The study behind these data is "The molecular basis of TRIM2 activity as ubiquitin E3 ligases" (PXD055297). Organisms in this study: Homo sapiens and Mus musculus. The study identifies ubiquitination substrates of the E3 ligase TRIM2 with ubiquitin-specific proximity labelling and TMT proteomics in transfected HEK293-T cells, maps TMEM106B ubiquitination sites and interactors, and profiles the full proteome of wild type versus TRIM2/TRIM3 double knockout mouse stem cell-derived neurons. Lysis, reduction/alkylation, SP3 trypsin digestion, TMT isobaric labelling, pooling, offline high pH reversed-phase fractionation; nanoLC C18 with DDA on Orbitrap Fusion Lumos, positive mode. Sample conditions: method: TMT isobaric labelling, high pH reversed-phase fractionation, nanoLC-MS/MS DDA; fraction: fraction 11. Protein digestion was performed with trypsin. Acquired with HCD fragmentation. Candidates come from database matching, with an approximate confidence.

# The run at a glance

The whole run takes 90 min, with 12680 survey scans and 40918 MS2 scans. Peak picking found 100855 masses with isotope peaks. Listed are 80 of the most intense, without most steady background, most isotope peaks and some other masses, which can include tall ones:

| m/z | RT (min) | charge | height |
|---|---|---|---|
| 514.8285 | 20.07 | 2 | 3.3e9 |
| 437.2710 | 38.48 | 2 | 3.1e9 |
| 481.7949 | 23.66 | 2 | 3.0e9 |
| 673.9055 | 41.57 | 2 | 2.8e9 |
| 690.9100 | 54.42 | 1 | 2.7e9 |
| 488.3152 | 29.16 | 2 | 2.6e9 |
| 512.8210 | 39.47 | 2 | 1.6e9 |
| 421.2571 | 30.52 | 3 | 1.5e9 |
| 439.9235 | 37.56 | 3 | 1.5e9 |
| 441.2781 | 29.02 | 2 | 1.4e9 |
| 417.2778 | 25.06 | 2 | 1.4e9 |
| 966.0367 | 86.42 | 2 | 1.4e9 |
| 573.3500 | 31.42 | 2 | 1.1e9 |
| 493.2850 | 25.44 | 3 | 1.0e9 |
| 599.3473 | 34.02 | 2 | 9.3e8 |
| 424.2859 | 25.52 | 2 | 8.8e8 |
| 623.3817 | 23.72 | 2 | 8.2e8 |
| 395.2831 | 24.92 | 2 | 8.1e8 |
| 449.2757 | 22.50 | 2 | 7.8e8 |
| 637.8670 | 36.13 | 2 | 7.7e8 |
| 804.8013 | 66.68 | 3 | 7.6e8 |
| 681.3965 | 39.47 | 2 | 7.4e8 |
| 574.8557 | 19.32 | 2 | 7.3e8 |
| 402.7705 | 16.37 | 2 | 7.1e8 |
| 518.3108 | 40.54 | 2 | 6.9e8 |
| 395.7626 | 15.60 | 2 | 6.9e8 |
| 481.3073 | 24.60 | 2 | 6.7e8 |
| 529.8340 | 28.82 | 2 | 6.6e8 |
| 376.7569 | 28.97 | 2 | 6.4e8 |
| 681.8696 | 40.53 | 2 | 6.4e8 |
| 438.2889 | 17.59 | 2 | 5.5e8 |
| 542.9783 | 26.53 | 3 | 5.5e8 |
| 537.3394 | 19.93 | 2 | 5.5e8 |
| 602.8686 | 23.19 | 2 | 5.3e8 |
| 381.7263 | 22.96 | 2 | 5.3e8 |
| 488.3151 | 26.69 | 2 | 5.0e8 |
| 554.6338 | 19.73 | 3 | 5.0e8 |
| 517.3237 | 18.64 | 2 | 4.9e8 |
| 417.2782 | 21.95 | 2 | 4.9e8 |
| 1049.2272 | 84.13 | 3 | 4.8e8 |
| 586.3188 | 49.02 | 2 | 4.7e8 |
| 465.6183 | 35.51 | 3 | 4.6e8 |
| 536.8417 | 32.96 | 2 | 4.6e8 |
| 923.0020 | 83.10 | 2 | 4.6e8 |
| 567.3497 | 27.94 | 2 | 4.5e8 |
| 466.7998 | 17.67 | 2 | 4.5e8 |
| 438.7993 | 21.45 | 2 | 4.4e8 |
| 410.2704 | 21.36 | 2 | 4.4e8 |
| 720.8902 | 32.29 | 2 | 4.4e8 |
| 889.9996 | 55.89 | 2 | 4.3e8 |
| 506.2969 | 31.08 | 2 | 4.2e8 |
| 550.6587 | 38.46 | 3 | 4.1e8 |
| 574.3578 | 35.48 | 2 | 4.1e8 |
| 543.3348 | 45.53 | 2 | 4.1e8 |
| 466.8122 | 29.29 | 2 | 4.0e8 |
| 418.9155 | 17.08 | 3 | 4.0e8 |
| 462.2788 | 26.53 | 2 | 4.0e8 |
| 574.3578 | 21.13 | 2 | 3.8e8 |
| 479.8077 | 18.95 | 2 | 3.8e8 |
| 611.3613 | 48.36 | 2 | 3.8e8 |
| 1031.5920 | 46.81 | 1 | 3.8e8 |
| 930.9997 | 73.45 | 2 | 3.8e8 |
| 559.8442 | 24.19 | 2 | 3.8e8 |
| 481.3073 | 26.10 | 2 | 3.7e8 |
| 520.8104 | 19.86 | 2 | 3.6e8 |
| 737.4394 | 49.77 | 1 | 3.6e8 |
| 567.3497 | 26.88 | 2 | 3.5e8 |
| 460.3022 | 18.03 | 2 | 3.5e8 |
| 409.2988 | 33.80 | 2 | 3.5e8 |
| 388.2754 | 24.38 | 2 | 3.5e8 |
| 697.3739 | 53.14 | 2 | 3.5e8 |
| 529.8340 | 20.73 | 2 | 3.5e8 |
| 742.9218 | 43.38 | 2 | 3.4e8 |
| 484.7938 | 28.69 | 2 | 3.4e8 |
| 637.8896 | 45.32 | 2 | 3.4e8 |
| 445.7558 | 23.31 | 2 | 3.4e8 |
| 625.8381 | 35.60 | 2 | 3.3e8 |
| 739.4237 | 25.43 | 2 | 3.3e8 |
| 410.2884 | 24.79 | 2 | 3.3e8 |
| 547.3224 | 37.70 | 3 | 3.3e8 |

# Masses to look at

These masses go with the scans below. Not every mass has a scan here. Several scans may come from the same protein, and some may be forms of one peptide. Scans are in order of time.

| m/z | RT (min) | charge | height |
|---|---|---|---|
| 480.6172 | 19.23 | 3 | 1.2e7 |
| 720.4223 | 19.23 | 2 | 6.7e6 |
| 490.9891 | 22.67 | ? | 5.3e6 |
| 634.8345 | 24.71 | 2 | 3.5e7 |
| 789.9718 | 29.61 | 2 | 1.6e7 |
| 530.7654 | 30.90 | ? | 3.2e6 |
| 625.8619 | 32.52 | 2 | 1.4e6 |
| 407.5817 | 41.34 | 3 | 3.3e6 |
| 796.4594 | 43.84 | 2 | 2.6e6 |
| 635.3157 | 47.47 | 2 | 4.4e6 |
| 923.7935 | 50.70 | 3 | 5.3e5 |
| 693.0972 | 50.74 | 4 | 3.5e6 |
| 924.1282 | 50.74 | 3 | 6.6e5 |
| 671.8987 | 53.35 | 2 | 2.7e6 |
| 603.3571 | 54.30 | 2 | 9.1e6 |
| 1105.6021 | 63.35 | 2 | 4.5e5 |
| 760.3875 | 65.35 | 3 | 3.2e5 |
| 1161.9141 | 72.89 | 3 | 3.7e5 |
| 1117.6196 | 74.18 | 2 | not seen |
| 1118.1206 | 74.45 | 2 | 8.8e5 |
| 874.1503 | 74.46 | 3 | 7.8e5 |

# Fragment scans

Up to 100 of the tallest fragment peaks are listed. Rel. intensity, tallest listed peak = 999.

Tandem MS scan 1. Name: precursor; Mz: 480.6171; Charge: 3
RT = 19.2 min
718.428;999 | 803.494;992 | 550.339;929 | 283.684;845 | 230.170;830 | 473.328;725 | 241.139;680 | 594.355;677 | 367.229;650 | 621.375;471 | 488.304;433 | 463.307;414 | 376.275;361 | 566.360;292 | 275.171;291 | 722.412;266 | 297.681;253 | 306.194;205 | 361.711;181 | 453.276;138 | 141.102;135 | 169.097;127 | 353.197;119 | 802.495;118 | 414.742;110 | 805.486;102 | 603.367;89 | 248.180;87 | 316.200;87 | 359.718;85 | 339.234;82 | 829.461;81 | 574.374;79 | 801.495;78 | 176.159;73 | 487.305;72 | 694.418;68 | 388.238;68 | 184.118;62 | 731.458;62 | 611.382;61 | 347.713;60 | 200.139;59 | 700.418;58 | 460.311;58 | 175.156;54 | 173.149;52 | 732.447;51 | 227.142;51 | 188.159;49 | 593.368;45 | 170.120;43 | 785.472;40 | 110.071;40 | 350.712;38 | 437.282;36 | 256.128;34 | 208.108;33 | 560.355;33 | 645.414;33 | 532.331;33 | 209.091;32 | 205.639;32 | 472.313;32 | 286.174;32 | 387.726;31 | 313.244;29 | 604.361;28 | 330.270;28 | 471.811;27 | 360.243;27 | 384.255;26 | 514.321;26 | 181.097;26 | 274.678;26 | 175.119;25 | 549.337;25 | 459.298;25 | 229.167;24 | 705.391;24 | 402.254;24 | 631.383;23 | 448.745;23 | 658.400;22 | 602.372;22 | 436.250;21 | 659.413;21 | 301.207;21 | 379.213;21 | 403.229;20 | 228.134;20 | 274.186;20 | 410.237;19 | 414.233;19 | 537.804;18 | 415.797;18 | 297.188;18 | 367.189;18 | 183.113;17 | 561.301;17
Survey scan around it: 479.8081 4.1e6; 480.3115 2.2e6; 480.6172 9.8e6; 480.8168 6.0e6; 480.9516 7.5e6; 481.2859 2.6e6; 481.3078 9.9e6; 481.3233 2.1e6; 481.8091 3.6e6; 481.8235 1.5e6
What it could be:
1. (tmt)-HNIQPASSK(tmt) [99%]
Explained peaks: 376.275 y1, 463.307 y2, 550.339 y3, 621.375 y4, 718.428 y5, 359.718 y5++, 367.229 b1, 184.118 b1++, 241.139 b2++, 594.355 b3, 297.681 b3++, 722.412 b4, 361.711 b4++, 410.237 b5++, 532.331 y3-H2O, 603.367 y4-H2O, 700.418 y5-H2O, 350.712 y5-H2O++, 829.461 y6-NH3, 414.742 y6-H2O++, 705.391 b4-NH3, 353.197 b4-NH3++, 339.234 a1, 453.276 a2, 566.360 a3, 694.418 a4, 141.102 PA-CO internal, 169.097 PA internal, 200.139 NI-CO internal, 228.134 NI internal, 256.128 PAS internal, 110.071 H immonium, 230.170 intact tag

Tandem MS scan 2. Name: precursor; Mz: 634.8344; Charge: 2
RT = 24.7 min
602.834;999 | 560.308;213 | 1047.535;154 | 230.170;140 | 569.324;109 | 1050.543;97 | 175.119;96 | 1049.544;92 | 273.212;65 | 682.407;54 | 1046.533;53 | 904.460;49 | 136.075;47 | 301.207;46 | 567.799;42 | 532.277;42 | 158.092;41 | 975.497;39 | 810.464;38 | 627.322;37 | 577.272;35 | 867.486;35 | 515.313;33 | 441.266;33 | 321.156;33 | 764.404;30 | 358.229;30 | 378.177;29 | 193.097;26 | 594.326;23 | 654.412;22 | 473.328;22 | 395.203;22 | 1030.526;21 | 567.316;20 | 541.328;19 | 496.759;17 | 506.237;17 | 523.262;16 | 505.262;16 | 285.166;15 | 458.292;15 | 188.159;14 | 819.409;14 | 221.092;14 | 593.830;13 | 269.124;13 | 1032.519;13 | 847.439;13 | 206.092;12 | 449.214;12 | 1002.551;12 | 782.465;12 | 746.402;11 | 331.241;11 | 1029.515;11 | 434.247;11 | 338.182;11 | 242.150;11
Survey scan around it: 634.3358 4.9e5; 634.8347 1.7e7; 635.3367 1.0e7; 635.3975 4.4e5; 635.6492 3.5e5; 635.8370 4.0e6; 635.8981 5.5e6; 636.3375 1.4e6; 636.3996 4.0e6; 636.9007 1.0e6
What it could be: unidentified

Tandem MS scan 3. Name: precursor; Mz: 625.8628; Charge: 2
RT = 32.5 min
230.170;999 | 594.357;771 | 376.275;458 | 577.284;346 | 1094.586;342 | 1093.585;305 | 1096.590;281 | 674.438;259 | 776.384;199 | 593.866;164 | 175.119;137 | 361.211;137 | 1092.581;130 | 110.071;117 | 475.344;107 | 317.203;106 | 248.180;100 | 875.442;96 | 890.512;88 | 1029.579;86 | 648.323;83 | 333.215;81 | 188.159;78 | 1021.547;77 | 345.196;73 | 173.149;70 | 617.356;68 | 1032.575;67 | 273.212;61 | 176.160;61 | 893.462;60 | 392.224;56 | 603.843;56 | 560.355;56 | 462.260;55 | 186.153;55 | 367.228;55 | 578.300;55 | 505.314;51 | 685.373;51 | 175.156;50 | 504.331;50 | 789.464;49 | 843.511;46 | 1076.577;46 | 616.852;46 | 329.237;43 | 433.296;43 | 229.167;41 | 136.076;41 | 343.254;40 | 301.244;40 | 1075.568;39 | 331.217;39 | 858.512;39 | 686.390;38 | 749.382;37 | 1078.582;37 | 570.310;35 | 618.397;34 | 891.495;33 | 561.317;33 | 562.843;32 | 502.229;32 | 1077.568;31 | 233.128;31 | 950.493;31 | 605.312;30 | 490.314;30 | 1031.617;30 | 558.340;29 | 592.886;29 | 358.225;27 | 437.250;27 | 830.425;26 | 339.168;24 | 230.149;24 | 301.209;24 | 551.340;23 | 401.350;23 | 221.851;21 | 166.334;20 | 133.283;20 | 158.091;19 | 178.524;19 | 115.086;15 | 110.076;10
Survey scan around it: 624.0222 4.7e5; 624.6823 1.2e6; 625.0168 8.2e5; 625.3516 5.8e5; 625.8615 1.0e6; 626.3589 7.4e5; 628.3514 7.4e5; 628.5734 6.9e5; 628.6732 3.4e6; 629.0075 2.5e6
What it could be:
1. (tmt)-MTDAQVK(tmt) [99%]
Explained peaks: 376.275 y1, 475.344 y2, 674.438 y4, 789.464 y5, 890.512 y6, 361.211 b1, 462.260 b2, 577.284 b3, 648.323 b4, 776.384 b5, 875.442 b6, 437.250 y6-NH3++, 333.215 a1, 616.852 parent-H2O++, 617.356 parent-NH3++, 230.170 intact tag

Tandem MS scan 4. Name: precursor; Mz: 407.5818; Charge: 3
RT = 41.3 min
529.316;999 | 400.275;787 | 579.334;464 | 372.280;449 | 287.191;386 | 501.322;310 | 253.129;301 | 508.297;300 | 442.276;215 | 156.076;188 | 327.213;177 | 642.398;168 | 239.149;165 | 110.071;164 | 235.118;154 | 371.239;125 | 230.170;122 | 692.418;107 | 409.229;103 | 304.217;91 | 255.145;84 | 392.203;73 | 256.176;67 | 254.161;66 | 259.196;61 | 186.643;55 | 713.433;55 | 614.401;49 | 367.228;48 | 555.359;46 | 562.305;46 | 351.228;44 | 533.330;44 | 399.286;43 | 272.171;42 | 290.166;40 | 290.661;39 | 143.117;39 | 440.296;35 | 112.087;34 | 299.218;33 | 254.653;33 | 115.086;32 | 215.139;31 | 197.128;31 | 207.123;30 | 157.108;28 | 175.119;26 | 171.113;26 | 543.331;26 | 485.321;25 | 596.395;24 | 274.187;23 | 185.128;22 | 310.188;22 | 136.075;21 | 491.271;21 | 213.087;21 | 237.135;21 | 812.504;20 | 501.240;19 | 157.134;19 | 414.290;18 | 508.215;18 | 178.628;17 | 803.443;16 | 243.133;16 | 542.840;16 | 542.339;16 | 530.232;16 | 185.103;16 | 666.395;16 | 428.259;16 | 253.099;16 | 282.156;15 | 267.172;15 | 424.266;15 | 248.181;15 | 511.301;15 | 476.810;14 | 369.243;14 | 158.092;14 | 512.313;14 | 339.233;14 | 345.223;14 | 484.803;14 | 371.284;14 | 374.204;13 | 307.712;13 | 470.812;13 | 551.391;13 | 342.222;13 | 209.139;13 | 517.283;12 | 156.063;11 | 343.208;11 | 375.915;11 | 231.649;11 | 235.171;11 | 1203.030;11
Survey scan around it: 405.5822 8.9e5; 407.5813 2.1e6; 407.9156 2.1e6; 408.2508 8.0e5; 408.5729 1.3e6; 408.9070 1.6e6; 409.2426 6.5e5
What it could be:
1. (tmt)-GIELAVRPH [99%]
Explained peaks: 156.076 y1, 253.129 y2, 409.229 y3, 508.297 y4, 254.653 y4++, 579.334 y5, 692.418 y6, 287.191 b1, 400.275 b2, 529.316 b3, 642.398 b4, 713.433 b5, 812.504 b6, 484.803 b7++, 533.330 b8++, 235.118 y2-H2O, 392.203 y3-NH3, 491.271 y4-NH3, 562.305 y5-NH3, 803.443 y7-H2O, 511.301 b3-H2O, 259.196 a1, 372.280 a2, 501.322 a3, 614.401 a4, 143.117 AV-CO internal, 157.134 LA-CO internal, 171.113 AV internal, 185.128 LA internal, 215.139 IE-CO internal, 243.133 IE internal, 254.161 RP internal, 256.176 VR internal, 327.213 AVR internal, 424.266 AVRP internal, 440.296 LAVR internal, 110.071 H immonium, 112.087 R-NH3 immonium, 230.170 intact tag

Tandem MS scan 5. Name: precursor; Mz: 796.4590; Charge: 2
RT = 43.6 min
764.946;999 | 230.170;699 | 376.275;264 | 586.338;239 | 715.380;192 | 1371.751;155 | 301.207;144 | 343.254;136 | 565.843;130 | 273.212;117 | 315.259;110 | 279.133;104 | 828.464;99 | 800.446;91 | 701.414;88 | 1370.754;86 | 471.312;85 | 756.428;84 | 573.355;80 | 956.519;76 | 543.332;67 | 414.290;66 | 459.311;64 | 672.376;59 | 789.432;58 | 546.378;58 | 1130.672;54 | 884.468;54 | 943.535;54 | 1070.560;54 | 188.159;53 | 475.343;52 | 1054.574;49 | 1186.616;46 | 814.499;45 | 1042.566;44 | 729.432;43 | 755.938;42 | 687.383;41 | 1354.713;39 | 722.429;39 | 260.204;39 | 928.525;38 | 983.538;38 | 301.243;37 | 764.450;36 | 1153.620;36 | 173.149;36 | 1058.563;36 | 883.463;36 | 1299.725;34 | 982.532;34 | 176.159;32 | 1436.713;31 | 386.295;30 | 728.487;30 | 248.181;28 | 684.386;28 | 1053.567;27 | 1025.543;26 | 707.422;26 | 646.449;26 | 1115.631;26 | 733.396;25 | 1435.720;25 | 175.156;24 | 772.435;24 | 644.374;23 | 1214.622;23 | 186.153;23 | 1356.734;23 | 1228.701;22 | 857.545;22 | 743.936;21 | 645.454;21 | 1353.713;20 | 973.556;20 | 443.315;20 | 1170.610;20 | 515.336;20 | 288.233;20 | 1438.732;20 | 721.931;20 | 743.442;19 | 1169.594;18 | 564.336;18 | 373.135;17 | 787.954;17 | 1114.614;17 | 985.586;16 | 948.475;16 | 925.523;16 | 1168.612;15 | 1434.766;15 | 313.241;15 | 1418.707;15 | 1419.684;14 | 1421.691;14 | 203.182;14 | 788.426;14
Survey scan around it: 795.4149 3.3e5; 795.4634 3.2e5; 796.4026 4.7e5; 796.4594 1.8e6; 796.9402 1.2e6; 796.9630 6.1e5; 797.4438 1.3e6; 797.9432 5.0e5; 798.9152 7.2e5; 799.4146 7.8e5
What it could be:
1. (tmt)-AIEEQM(ox)VAVK(tmt) [99%]
Explained peaks: 376.275 y1, 475.343 y2, 546.378 y3, 645.454 y4, 301.207 b1, 414.290 b2, 543.332 b3, 672.376 b4, 728.487 y5-CH4SO, 985.586 y7-CH4SO, 982.532 b7-CH4SO, 273.212 a1, 386.295 a2, 515.336 a3, 230.170 intact tag, 983.538 b7-CH4SO isotope

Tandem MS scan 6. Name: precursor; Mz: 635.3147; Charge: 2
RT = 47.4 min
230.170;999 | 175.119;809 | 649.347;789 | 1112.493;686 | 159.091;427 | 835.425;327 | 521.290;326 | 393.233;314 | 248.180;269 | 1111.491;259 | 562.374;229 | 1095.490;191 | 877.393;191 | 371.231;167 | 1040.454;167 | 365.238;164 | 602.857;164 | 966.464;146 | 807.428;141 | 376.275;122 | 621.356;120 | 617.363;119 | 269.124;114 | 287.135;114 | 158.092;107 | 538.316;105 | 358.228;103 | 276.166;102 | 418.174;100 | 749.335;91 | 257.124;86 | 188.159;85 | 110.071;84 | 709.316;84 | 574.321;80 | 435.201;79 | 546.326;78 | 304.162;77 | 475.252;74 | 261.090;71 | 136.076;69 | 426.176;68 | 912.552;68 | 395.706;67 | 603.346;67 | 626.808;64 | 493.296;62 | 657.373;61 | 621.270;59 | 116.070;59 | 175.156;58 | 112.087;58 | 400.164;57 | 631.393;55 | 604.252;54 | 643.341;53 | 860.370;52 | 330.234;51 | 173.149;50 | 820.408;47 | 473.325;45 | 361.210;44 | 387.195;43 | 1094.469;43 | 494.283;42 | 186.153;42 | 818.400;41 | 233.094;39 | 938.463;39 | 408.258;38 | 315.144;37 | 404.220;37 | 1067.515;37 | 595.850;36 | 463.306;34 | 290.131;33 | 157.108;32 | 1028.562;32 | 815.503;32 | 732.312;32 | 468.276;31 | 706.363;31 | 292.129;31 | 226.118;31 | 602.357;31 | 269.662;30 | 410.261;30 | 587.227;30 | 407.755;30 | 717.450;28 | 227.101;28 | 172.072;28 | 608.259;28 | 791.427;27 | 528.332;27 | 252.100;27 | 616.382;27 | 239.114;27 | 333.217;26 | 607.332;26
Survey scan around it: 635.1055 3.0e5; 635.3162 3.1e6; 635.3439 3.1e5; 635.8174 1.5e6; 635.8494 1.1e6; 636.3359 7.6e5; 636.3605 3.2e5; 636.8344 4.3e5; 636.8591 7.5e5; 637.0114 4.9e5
What it could be:
1. (tmt)-YQQWMER [99%]
Explained peaks: 175.119 y1, 304.162 y2, 435.201 y3, 749.335 y5, 877.393 y6, 393.233 b1, 521.290 b2, 649.347 b3, 835.425 b4, 966.464 b5, 157.108 y1-H2O, 158.092 y1-NH3, 287.135 y2-NH3, 418.174 y3-NH3, 604.252 y4-NH3, 732.312 y5-NH3, 860.370 y6-NH3, 818.400 b4-NH3, 365.238 a1, 493.296 a2, 621.356 a3, 807.428 a4, 233.094 ME-CO internal, 257.124 QQ internal, 261.090 ME internal, 315.144 QW internal, 112.087 R-NH3 immonium, 136.076 Y immonium, 159.091 W immonium, 230.170 intact tag

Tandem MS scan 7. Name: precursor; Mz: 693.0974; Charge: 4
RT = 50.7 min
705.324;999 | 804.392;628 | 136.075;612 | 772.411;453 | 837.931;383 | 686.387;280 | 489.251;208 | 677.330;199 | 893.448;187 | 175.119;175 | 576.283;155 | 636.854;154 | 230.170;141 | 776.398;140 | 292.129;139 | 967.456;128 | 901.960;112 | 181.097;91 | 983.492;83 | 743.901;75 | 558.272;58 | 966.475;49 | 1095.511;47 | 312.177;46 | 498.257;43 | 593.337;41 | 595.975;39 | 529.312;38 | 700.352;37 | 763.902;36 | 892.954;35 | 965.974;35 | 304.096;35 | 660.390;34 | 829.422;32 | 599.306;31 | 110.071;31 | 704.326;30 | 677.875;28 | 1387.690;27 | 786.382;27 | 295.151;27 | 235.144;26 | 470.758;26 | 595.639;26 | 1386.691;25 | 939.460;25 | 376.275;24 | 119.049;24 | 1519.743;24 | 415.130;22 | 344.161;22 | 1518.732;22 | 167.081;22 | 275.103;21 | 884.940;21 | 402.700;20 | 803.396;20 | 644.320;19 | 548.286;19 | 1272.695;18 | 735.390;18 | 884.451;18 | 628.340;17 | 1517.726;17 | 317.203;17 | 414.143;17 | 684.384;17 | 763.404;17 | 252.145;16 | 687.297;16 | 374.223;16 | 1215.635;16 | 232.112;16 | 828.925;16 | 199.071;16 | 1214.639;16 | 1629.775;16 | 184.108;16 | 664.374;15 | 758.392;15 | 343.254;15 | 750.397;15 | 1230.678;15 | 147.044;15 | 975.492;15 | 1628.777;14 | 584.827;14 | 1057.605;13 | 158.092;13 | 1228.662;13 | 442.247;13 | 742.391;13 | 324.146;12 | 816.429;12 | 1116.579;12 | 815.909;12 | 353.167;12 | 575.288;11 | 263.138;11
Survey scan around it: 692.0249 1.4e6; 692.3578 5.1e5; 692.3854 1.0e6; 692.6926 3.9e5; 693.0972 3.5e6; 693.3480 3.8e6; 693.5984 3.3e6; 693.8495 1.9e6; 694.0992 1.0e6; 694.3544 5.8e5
What it could be:
1. (tmt)-SGDSEVYQMGDVSQK(tmt)TTWHR [99%]
Explained peaks: 175.119 y1, 312.177 y2, 498.257 y3, 599.306 y4, 700.352 y5, 1057.605 y6, 529.312 y6++, 593.337 y7++, 1272.695 y8, 636.854 y8++, 686.387 y9++, 743.901 y10++, 772.411 y11++, 837.931 y12++, 901.960 y13++, 983.492 y14++, 317.203 b1, 374.223 b2, 489.251 b3, 576.283 b4, 705.324 b5, 804.392 b6, 967.456 b7, 1095.511 b8, 158.092 y1-NH3, 295.151 y2-NH3, 584.827 y7-NH3++, 628.340 y8-NH3++, 677.875 y9-NH3++, 735.390 y10-NH3++, 763.404 y11-H2O++, 763.902 y11-NH3++, 828.925 y12-H2O++, 829.422 y12-NH3++, 892.954 y13-H2O++, 893.448 y13-NH3++, 558.272 b4-H2O, 786.382 b6-H2O, 548.286 a4, 677.330 a5, 776.398 a6, 939.460 a7, 235.144 VY-CO internal, 263.138 VY internal, 292.129 YQ internal, 304.096 MGD internal, 324.146 WH internal, 110.071 H immonium, 136.075 Y immonium, 230.170 intact tag

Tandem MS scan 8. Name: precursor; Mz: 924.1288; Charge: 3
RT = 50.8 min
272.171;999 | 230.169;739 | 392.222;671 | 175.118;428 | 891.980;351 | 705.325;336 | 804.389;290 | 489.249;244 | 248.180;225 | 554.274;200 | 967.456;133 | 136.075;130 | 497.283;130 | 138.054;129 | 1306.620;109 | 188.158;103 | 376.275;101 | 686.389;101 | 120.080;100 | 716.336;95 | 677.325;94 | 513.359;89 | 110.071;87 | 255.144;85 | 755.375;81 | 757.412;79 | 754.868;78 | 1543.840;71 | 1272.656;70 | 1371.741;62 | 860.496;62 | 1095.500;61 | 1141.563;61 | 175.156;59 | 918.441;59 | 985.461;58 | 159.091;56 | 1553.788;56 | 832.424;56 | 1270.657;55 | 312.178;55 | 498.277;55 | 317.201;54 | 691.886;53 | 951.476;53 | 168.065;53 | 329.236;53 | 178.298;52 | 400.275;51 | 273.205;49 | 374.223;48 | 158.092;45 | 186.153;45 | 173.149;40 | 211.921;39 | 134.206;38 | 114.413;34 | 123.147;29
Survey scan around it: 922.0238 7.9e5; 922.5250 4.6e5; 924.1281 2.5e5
What it could be:
1. (tmt)-SGDSEVYQMGDVSQK(tmt)TTWHR isolated at M+1 [99%]
Explained peaks: 175.118 y1, 312.178 y2, 686.389 y9++, 317.201 b1, 374.223 b2, 489.249 b3, 705.325 b5, 804.389 b6, 967.456 b7, 1095.500 b8, 158.092 y1-NH3, 677.325 a5, 110.071 H immonium, 136.075 Y immonium, 159.091 W immonium, 230.169 intact tag

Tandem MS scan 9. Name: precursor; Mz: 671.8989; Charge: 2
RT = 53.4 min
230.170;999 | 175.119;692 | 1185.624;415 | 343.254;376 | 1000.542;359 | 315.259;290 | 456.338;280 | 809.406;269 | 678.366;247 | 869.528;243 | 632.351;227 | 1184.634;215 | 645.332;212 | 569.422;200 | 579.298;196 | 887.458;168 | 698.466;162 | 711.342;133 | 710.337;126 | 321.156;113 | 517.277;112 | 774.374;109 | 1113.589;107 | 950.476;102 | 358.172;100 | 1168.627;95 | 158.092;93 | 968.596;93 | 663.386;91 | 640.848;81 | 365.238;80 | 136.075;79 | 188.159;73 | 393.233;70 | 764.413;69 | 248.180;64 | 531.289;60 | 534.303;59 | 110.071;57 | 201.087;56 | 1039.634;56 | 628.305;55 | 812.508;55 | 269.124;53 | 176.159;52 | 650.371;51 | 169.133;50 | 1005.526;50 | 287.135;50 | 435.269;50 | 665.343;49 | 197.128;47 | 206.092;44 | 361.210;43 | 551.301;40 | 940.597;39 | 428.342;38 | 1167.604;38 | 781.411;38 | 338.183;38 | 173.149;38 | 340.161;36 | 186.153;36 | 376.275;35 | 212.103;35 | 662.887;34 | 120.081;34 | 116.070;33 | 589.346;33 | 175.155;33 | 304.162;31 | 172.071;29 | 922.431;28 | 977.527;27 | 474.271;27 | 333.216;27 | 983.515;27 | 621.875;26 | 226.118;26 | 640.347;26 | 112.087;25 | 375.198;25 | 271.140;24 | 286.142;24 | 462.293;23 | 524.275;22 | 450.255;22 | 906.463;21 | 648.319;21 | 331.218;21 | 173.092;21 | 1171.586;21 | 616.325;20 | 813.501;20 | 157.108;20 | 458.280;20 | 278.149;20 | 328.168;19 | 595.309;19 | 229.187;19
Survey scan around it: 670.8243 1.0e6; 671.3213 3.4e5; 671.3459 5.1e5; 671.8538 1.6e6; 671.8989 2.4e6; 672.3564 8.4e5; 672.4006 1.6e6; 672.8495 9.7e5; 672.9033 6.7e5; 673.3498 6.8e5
What it could be:
1. (tmt)-ILIENGVAER [99%]
Explained peaks: 175.119 y1, 304.162 y2, 375.198 y3, 474.271 y4, 531.289 y5, 645.332 y6, 774.374 y7, 887.458 y8, 1000.542 y9, 343.254 b1, 456.338 b2, 569.422 b3, 698.466 b4, 812.508 b5, 869.528 b6, 968.596 b7, 1039.634 b8, 157.108 y1-H2O, 158.092 y1-NH3, 287.135 y2-NH3, 358.172 y3-NH3, 628.305 y6-NH3, 983.515 y9-NH3, 315.259 a1, 428.342 a2, 940.597 a7, 662.887 parent-H2O++, 663.386 parent-NH3++, 172.071 NG internal, 173.092 AE-CO internal, 201.087 AE internal, 271.140 NGV internal, 112.087 R-NH3 immonium, 230.170 intact tag

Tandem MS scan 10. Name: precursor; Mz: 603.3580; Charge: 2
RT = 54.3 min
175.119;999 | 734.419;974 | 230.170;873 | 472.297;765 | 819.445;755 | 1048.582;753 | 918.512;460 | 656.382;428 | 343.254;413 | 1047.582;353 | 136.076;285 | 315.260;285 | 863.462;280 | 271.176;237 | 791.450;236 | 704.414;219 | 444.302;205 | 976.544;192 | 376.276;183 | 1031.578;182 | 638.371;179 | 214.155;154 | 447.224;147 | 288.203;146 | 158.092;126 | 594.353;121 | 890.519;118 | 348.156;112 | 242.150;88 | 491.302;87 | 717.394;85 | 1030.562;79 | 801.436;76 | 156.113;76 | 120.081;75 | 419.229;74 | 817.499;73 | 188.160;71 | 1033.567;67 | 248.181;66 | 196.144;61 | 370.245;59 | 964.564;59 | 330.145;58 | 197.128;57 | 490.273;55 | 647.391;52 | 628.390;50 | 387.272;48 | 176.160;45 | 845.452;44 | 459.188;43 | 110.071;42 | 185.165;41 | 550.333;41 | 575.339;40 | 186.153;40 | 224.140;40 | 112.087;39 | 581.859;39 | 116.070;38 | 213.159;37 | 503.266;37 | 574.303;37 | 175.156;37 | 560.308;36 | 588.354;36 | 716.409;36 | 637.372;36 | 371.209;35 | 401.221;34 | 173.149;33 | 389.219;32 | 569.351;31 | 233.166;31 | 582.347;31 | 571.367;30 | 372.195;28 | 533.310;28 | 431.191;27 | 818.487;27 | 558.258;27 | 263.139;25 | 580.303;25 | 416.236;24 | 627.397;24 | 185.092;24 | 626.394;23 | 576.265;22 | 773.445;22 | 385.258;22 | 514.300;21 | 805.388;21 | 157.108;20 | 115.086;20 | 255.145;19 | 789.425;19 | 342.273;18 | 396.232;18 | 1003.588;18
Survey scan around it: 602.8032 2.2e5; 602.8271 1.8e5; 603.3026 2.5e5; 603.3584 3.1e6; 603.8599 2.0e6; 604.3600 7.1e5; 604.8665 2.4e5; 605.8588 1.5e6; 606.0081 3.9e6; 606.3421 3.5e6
What it could be:
1. (tmt)-LEPSYVIR [50%]
2. (tmt)-LEPSYVLR [50%]
Explained peaks under the best match: 175.119 y1, 288.203 y2, 387.272 y3, 550.333 y4, 637.372 y5, 734.419 y6, 863.462 y7, 343.254 b1, 472.297 b2, 569.351 b3, 656.382 b4, 819.445 b5, 918.512 b6, 157.108 y1-H2O, 158.092 y1-NH3, 271.176 y2-NH3, 370.245 y3-NH3, 533.310 y4-NH3, 716.409 y6-H2O, 717.394 y6-NH3, 845.452 y7-H2O, 638.371 b4-H2O, 801.436 b5-H2O, 315.260 a1, 444.302 a2, 628.390 a4, 791.450 a5, 890.519 a6, 594.353 parent-H2O++, 185.092 PS internal, 185.165 VI-CO internal, 213.159 VI internal, 263.139 YV internal, 330.145 PSY-H2O internal, 348.156 PSY internal, 447.224 PSYV internal, 560.308 PSYVI internal, 112.087 R-NH3 immonium, 136.076 Y immonium, 230.170 intact tag

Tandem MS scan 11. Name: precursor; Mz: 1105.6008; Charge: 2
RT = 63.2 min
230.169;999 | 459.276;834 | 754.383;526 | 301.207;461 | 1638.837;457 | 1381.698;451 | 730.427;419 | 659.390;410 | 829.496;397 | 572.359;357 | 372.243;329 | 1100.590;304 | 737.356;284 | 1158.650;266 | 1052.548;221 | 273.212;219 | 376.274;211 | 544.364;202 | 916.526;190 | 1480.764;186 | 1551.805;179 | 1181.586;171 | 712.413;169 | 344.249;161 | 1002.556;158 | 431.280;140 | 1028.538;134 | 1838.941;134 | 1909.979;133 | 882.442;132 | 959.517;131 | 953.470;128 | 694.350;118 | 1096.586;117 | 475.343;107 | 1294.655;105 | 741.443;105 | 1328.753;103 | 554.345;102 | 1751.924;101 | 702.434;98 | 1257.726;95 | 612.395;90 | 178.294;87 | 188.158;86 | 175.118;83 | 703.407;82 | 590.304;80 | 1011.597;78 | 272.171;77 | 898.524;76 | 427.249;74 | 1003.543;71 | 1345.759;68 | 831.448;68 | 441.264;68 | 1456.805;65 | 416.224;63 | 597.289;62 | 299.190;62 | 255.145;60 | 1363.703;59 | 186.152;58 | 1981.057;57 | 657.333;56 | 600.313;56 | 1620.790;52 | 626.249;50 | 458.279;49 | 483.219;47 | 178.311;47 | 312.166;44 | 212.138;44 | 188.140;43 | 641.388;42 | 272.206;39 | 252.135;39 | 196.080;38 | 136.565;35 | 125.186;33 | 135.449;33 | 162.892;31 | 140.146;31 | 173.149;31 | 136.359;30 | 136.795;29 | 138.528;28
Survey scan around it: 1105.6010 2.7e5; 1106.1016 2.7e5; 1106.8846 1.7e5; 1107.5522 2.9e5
What it could be:
1. (tmt)-AASISAVSLEVAQPGPSSGPR [99%]
Explained peaks: 175.118 y1, 272.171 y2, 416.224 y4, 600.313 y6, 657.333 y7, 754.383 y8, 882.442 y9, 953.470 y10, 1052.548 y11, 1181.586 y12, 1294.655 y13, 1381.698 y14, 1480.764 y15, 1551.805 y16, 1638.837 y17, 1751.924 y18, 1838.941 y19, 1909.979 y20, 301.207 b1, 372.243 b2, 459.276 b3, 572.359 b4, 659.390 b5, 730.427 b6, 829.496 b7, 916.526 b8, 1158.650 b10, 1257.726 b11, 1328.753 b12, 1456.805 b13, 255.145 y2-NH3, 312.166 y3-NH3, 737.356 y8-NH3, 1363.703 y14-H2O, 441.264 b3-H2O, 554.345 b4-H2O, 641.388 b5-H2O, 712.413 b6-H2O, 898.524 b8-H2O, 1011.597 b9-H2O, 273.212 a1, 344.249 a2, 431.280 a3, 544.364 a4, 702.434 a6, 1096.586 parent-H2O++, 252.135 PGP internal, 483.219 PGPSSG internal, 230.169 intact tag

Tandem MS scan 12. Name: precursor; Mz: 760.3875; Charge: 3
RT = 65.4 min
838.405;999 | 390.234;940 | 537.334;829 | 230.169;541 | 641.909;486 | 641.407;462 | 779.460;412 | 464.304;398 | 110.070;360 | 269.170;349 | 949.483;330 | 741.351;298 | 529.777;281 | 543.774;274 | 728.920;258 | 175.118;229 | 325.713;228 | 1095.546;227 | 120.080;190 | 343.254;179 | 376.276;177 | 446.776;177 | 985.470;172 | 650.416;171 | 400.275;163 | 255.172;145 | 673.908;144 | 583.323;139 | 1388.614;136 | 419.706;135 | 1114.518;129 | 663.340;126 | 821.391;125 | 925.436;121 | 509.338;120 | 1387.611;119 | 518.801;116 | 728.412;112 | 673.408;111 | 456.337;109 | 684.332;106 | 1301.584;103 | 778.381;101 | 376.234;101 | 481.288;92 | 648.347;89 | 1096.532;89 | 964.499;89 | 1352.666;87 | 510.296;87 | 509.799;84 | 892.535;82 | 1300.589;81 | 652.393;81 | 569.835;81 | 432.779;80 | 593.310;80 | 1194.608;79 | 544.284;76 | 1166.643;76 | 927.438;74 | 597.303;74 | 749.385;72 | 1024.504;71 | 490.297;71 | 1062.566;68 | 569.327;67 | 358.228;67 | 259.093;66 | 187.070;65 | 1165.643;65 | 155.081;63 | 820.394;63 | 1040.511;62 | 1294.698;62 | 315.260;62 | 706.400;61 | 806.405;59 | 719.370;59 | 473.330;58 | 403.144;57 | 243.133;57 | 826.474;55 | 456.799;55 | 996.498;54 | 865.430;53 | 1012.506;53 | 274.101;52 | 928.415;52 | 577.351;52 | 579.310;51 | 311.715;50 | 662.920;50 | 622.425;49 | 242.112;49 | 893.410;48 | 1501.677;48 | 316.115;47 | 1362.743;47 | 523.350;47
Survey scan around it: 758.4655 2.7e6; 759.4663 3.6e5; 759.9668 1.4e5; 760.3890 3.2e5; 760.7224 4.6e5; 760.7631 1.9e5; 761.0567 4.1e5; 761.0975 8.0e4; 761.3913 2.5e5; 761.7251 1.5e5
What it could be:
1. (tmt)-LGHLEISGEEFPGSSATYR [99%]
Explained peaks: 175.118 y1, 597.303 y5, 684.332 y6, 741.351 y7, 838.405 y8, 419.706 y8++, 985.470 y9, 1114.518 y10, 1300.589 y12, 1387.611 y13, 343.254 b1, 400.275 b2, 537.334 b3, 269.170 b3++, 650.416 b4, 325.713 b4++, 779.460 b5, 390.234 b5++, 892.535 b6, 446.776 b6++, 490.297 b7++, 518.801 b8++, 1165.643 b9, 583.323 b9++, 820.394 y8-H2O, 481.288 b7-H2O++, 509.799 b8-H2O++, 315.260 a1, 509.338 a3, 622.425 a4, 155.081 PG internal, 187.070 GE internal, 242.112 PGS internal, 243.133 LE internal, 259.093 EE internal, 274.101 SGE internal, 316.115 GEE internal, 403.144 SGEE internal, 110.070 H immonium, 120.080 F immonium, 230.169 intact tag, 510.296 b8-H2O++ isotope, 1166.643 b9 isotope, 1301.584 y12 isotope, 1388.614 y13 isotope

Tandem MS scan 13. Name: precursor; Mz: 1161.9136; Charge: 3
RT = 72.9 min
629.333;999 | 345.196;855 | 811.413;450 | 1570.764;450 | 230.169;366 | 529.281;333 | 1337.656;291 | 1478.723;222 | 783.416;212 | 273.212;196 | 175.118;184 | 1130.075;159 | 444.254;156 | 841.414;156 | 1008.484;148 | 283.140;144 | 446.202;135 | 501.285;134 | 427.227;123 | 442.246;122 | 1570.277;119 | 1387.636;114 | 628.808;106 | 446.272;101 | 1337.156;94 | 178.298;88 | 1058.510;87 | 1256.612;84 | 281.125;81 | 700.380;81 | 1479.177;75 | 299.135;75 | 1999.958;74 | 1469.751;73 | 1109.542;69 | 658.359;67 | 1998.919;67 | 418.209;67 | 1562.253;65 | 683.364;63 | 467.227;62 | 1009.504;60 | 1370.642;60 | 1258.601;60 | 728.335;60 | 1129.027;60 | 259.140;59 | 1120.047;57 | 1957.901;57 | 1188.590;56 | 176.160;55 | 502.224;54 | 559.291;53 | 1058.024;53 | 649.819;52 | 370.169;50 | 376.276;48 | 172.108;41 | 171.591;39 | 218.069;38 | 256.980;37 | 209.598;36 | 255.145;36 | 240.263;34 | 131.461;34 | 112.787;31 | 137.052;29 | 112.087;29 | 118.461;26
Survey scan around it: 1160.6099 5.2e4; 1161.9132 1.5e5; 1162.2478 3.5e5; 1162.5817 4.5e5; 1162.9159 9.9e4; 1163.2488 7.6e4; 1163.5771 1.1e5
What it could be:
1. (tmt)-DPSPGQPSNFIVPFQEQAW(kyn)QRPDGQPATR [35%]
2. something unlisted [65%]
Explained peaks: 175.118 y1, 444.254 y4, 629.333 y6, 841.414 y8, 1008.484 y17++, 1058.024 y18++, 1337.156 y23++, 1570.277 y28++, 345.196 b1, 442.246 b2, 529.281 b3, 683.364 b5, 811.413 b6, 1109.542 b9, 1256.612 b10, 259.140 y2-NH3, 427.227 y4-NH3, 649.819 y11-NH3++, 1998.919 y17-NH3, 501.285 a3, 783.416 a6, 281.125 PSN-H2O internal, 283.140 PGQ internal, 299.135 PSN internal, 370.169 SPGQ internal, 446.202 PSNF internal, 467.227 PSPGQ internal, 658.359 PSNFIV internal, 112.087 R-NH3 immonium, 230.169 intact tag, 1337.656 y23++ isotope

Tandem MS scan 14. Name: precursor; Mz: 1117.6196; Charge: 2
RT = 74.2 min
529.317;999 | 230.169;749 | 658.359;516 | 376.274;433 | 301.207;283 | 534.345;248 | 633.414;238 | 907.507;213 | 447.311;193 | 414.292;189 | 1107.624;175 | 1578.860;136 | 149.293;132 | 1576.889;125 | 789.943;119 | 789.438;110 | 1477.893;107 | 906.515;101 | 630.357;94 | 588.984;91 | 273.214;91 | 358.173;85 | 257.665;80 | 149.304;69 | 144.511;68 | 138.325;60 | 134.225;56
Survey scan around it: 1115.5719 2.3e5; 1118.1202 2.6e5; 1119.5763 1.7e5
What it could be:
1. (tmt)-ALDEPPYLTVGTDVSAK(tmt) [99%]
Explained peaks: 376.274 y1, 447.311 y2, 534.345 y3, 633.414 y4, 906.515 y7, 1576.889 y13, 301.207 b1, 414.292 b2, 529.317 b3, 658.359 b4, 273.214 a1, 358.173 PPY internal, 230.169 intact tag

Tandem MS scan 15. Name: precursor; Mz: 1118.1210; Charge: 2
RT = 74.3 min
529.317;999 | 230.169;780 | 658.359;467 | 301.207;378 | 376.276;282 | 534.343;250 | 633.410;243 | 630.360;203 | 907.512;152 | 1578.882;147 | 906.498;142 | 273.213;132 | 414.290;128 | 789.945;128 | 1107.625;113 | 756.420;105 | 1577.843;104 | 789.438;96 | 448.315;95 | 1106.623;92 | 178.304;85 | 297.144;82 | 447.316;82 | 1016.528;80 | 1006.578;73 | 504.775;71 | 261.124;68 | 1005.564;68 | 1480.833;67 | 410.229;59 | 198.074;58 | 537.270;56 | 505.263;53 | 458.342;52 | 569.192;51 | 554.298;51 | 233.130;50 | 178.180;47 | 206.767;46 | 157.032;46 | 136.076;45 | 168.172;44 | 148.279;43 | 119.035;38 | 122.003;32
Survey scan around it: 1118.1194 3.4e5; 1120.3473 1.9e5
What it could be:
1. (tmt)-ALDEPPYLTVGTDVSAK(tmt) isolated at M+1 [99%]
Explained peaks: 376.276 y1, 447.316 y2, 534.343 y3, 633.410 y4, 906.498 y7, 1106.623 y9, 301.207 b1, 414.290 b2, 529.317 b3, 658.359 b4, 273.213 a1, 630.360 a4, 233.130 PY-CO internal, 261.124 PY internal, 136.076 Y immonium, 230.169 intact tag, 1107.625 y9 isotope

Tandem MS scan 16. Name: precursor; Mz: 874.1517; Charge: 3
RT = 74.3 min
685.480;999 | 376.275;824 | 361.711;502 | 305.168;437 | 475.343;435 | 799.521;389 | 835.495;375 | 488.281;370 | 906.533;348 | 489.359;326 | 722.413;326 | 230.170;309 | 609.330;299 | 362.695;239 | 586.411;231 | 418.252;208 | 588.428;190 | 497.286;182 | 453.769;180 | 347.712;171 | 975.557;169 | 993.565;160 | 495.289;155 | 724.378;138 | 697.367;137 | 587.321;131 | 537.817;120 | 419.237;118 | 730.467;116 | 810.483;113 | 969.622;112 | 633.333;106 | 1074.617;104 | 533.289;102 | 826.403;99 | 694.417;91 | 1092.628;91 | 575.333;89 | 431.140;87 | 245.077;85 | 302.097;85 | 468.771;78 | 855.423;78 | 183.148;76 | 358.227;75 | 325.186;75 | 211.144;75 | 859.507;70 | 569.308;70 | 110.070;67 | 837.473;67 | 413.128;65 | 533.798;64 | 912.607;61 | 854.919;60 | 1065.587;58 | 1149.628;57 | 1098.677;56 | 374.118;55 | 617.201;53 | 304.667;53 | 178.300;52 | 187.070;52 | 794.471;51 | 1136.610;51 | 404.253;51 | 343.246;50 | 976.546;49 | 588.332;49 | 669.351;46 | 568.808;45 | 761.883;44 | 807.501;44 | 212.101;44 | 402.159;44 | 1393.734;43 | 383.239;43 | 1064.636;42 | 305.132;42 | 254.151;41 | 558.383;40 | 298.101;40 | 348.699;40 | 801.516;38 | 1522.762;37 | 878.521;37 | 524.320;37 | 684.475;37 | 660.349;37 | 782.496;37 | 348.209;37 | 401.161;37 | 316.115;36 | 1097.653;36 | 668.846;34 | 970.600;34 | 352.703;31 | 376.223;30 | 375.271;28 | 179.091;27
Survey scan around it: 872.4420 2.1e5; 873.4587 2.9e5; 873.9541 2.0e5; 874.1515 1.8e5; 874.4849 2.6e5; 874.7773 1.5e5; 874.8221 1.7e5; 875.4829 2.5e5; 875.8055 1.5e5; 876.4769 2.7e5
What it could be:
1. (tmt)-QHNILASVGEDEEGINPLVK(tmt) [99%]
Explained peaks: 376.275 y1, 475.343 y2, 588.428 y3, 685.480 y4, 343.246 y4++, 799.521 y5, 912.607 y6, 969.622 y7, 1098.677 y8, 358.227 b1, 495.289 b2, 609.330 b3, 305.168 b3++, 722.413 b4, 361.711 b4++, 835.495 b5, 418.252 b5++, 906.533 b6, 453.769 b6++, 993.565 b7, 497.286 b7++, 1092.628 b8, 575.333 b9++, 1393.734 b11, 697.367 b11++, 1522.762 b12, 761.883 b12++, 826.403 b13++, 854.919 b14++, 782.496 y5-NH3, 352.703 b4-H2O++, 975.557 b7-H2O, 976.546 b7-NH3, 488.281 b7-H2O++, 1074.617 b8-H2O, 537.817 b8-H2O++, 694.417 a4, 807.501 a5, 1064.636 a8, 183.148 PL-CO internal, 187.070 GE internal, 211.144 PL internal, 212.101 NP internal, 245.077 ED internal, 298.101 EEG-H2O internal, 302.097 GED internal, 316.115 EEG internal, 325.186 INP internal, 374.118 EDE internal, 431.140 GEDE internal, 110.070 H immonium, 230.170 intact tag, 855.423 b14++ isotope

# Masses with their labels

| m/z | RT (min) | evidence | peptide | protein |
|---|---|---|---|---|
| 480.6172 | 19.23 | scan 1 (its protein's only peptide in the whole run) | (tmt)-HNIQPASSK(tmt) | St8sia2 (rests on one peptide) |
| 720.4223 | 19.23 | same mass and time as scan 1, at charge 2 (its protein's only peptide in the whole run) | (tmt)-HNIQPASSK(tmt) | St8sia2 (rests on one peptide) |
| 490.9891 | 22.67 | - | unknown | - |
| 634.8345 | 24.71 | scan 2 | unknown | - |
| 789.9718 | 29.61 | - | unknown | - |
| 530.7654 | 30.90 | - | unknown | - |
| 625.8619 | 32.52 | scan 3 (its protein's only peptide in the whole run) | (tmt)-MTDAQVK(tmt) | Tlx1 (or a close relative) (rests on one peptide) |
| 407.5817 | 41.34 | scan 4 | (tmt)-GIELAVRPH | Elac2 |
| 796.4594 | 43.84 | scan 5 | (tmt)-AIEEQM(ox)VAVK(tmt) | Nat10 |
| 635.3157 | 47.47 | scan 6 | (tmt)-YQQWMER | Elac2 |
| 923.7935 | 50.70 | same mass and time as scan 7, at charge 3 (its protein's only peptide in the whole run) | (tmt)-SGDSEVYQMGDVSQK(tmt)TTWHR | Ssbp1 (rests on one peptide) |
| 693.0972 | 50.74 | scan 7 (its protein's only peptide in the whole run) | (tmt)-SGDSEVYQMGDVSQK(tmt)TTWHR | Ssbp1 (rests on one peptide) |
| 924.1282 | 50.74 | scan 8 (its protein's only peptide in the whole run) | (tmt)-SGDSEVYQMGDVSQK(tmt)TTWHR isolated at M+1 | Ssbp1 (rests on one peptide) |
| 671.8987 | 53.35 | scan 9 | (tmt)-ILIENGVAER | Nat10 |
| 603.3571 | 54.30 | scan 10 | (tmt)-LEPSYVIR (I or L uncertain) | Vps11 (or a close relative) |
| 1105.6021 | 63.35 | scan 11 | (tmt)-AASISAVSLEVAQPGPSSGPR | a variant or close relative of Hspg2 |
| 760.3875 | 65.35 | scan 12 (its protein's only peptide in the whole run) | (tmt)-LGHLEISGEEFPGSSATYR | Mettl2 (rests on one peptide) |
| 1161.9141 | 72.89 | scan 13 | (tmt)-DPSPGQPSNFIVPFQEQAW(kyn)QRPDGQPATR (only a guess) | Hspg2, if the peptide is right |
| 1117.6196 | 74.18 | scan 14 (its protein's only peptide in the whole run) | (tmt)-ALDEPPYLTVGTDVSAK(tmt) | Arid4b (rests on one peptide) |
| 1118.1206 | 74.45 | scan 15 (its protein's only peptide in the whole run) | (tmt)-ALDEPPYLTVGTDVSAK(tmt) isolated at M+1 | Arid4b (rests on one peptide) |
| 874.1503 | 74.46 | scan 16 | (tmt)-QHNILASVGEDEEGINPLVK(tmt) | Vps11 |

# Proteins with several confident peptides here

- Scans 4 and 6: 2 peptides of Zinc phosphodiesterase ELAC protein 2 (Elac2, Q80Y81). These scans cover residues 152-160 and 350-356 of its 831 residues.
- Scans 5 and 9: 2 peptides of RNA cytidine acetyltransferase (Nat10, Q8K224). These scans cover residues 12-21 and 913-922 of its 1024 residues.
- Scans 10 and 16: 2 peptides of Vacuolar protein sorting-associated protein 11 homolog (Vps11, Q91W86). These scans cover residues 95-114 and 418-425 of its 941 residues. 1 of the peptides could also come from a close relative.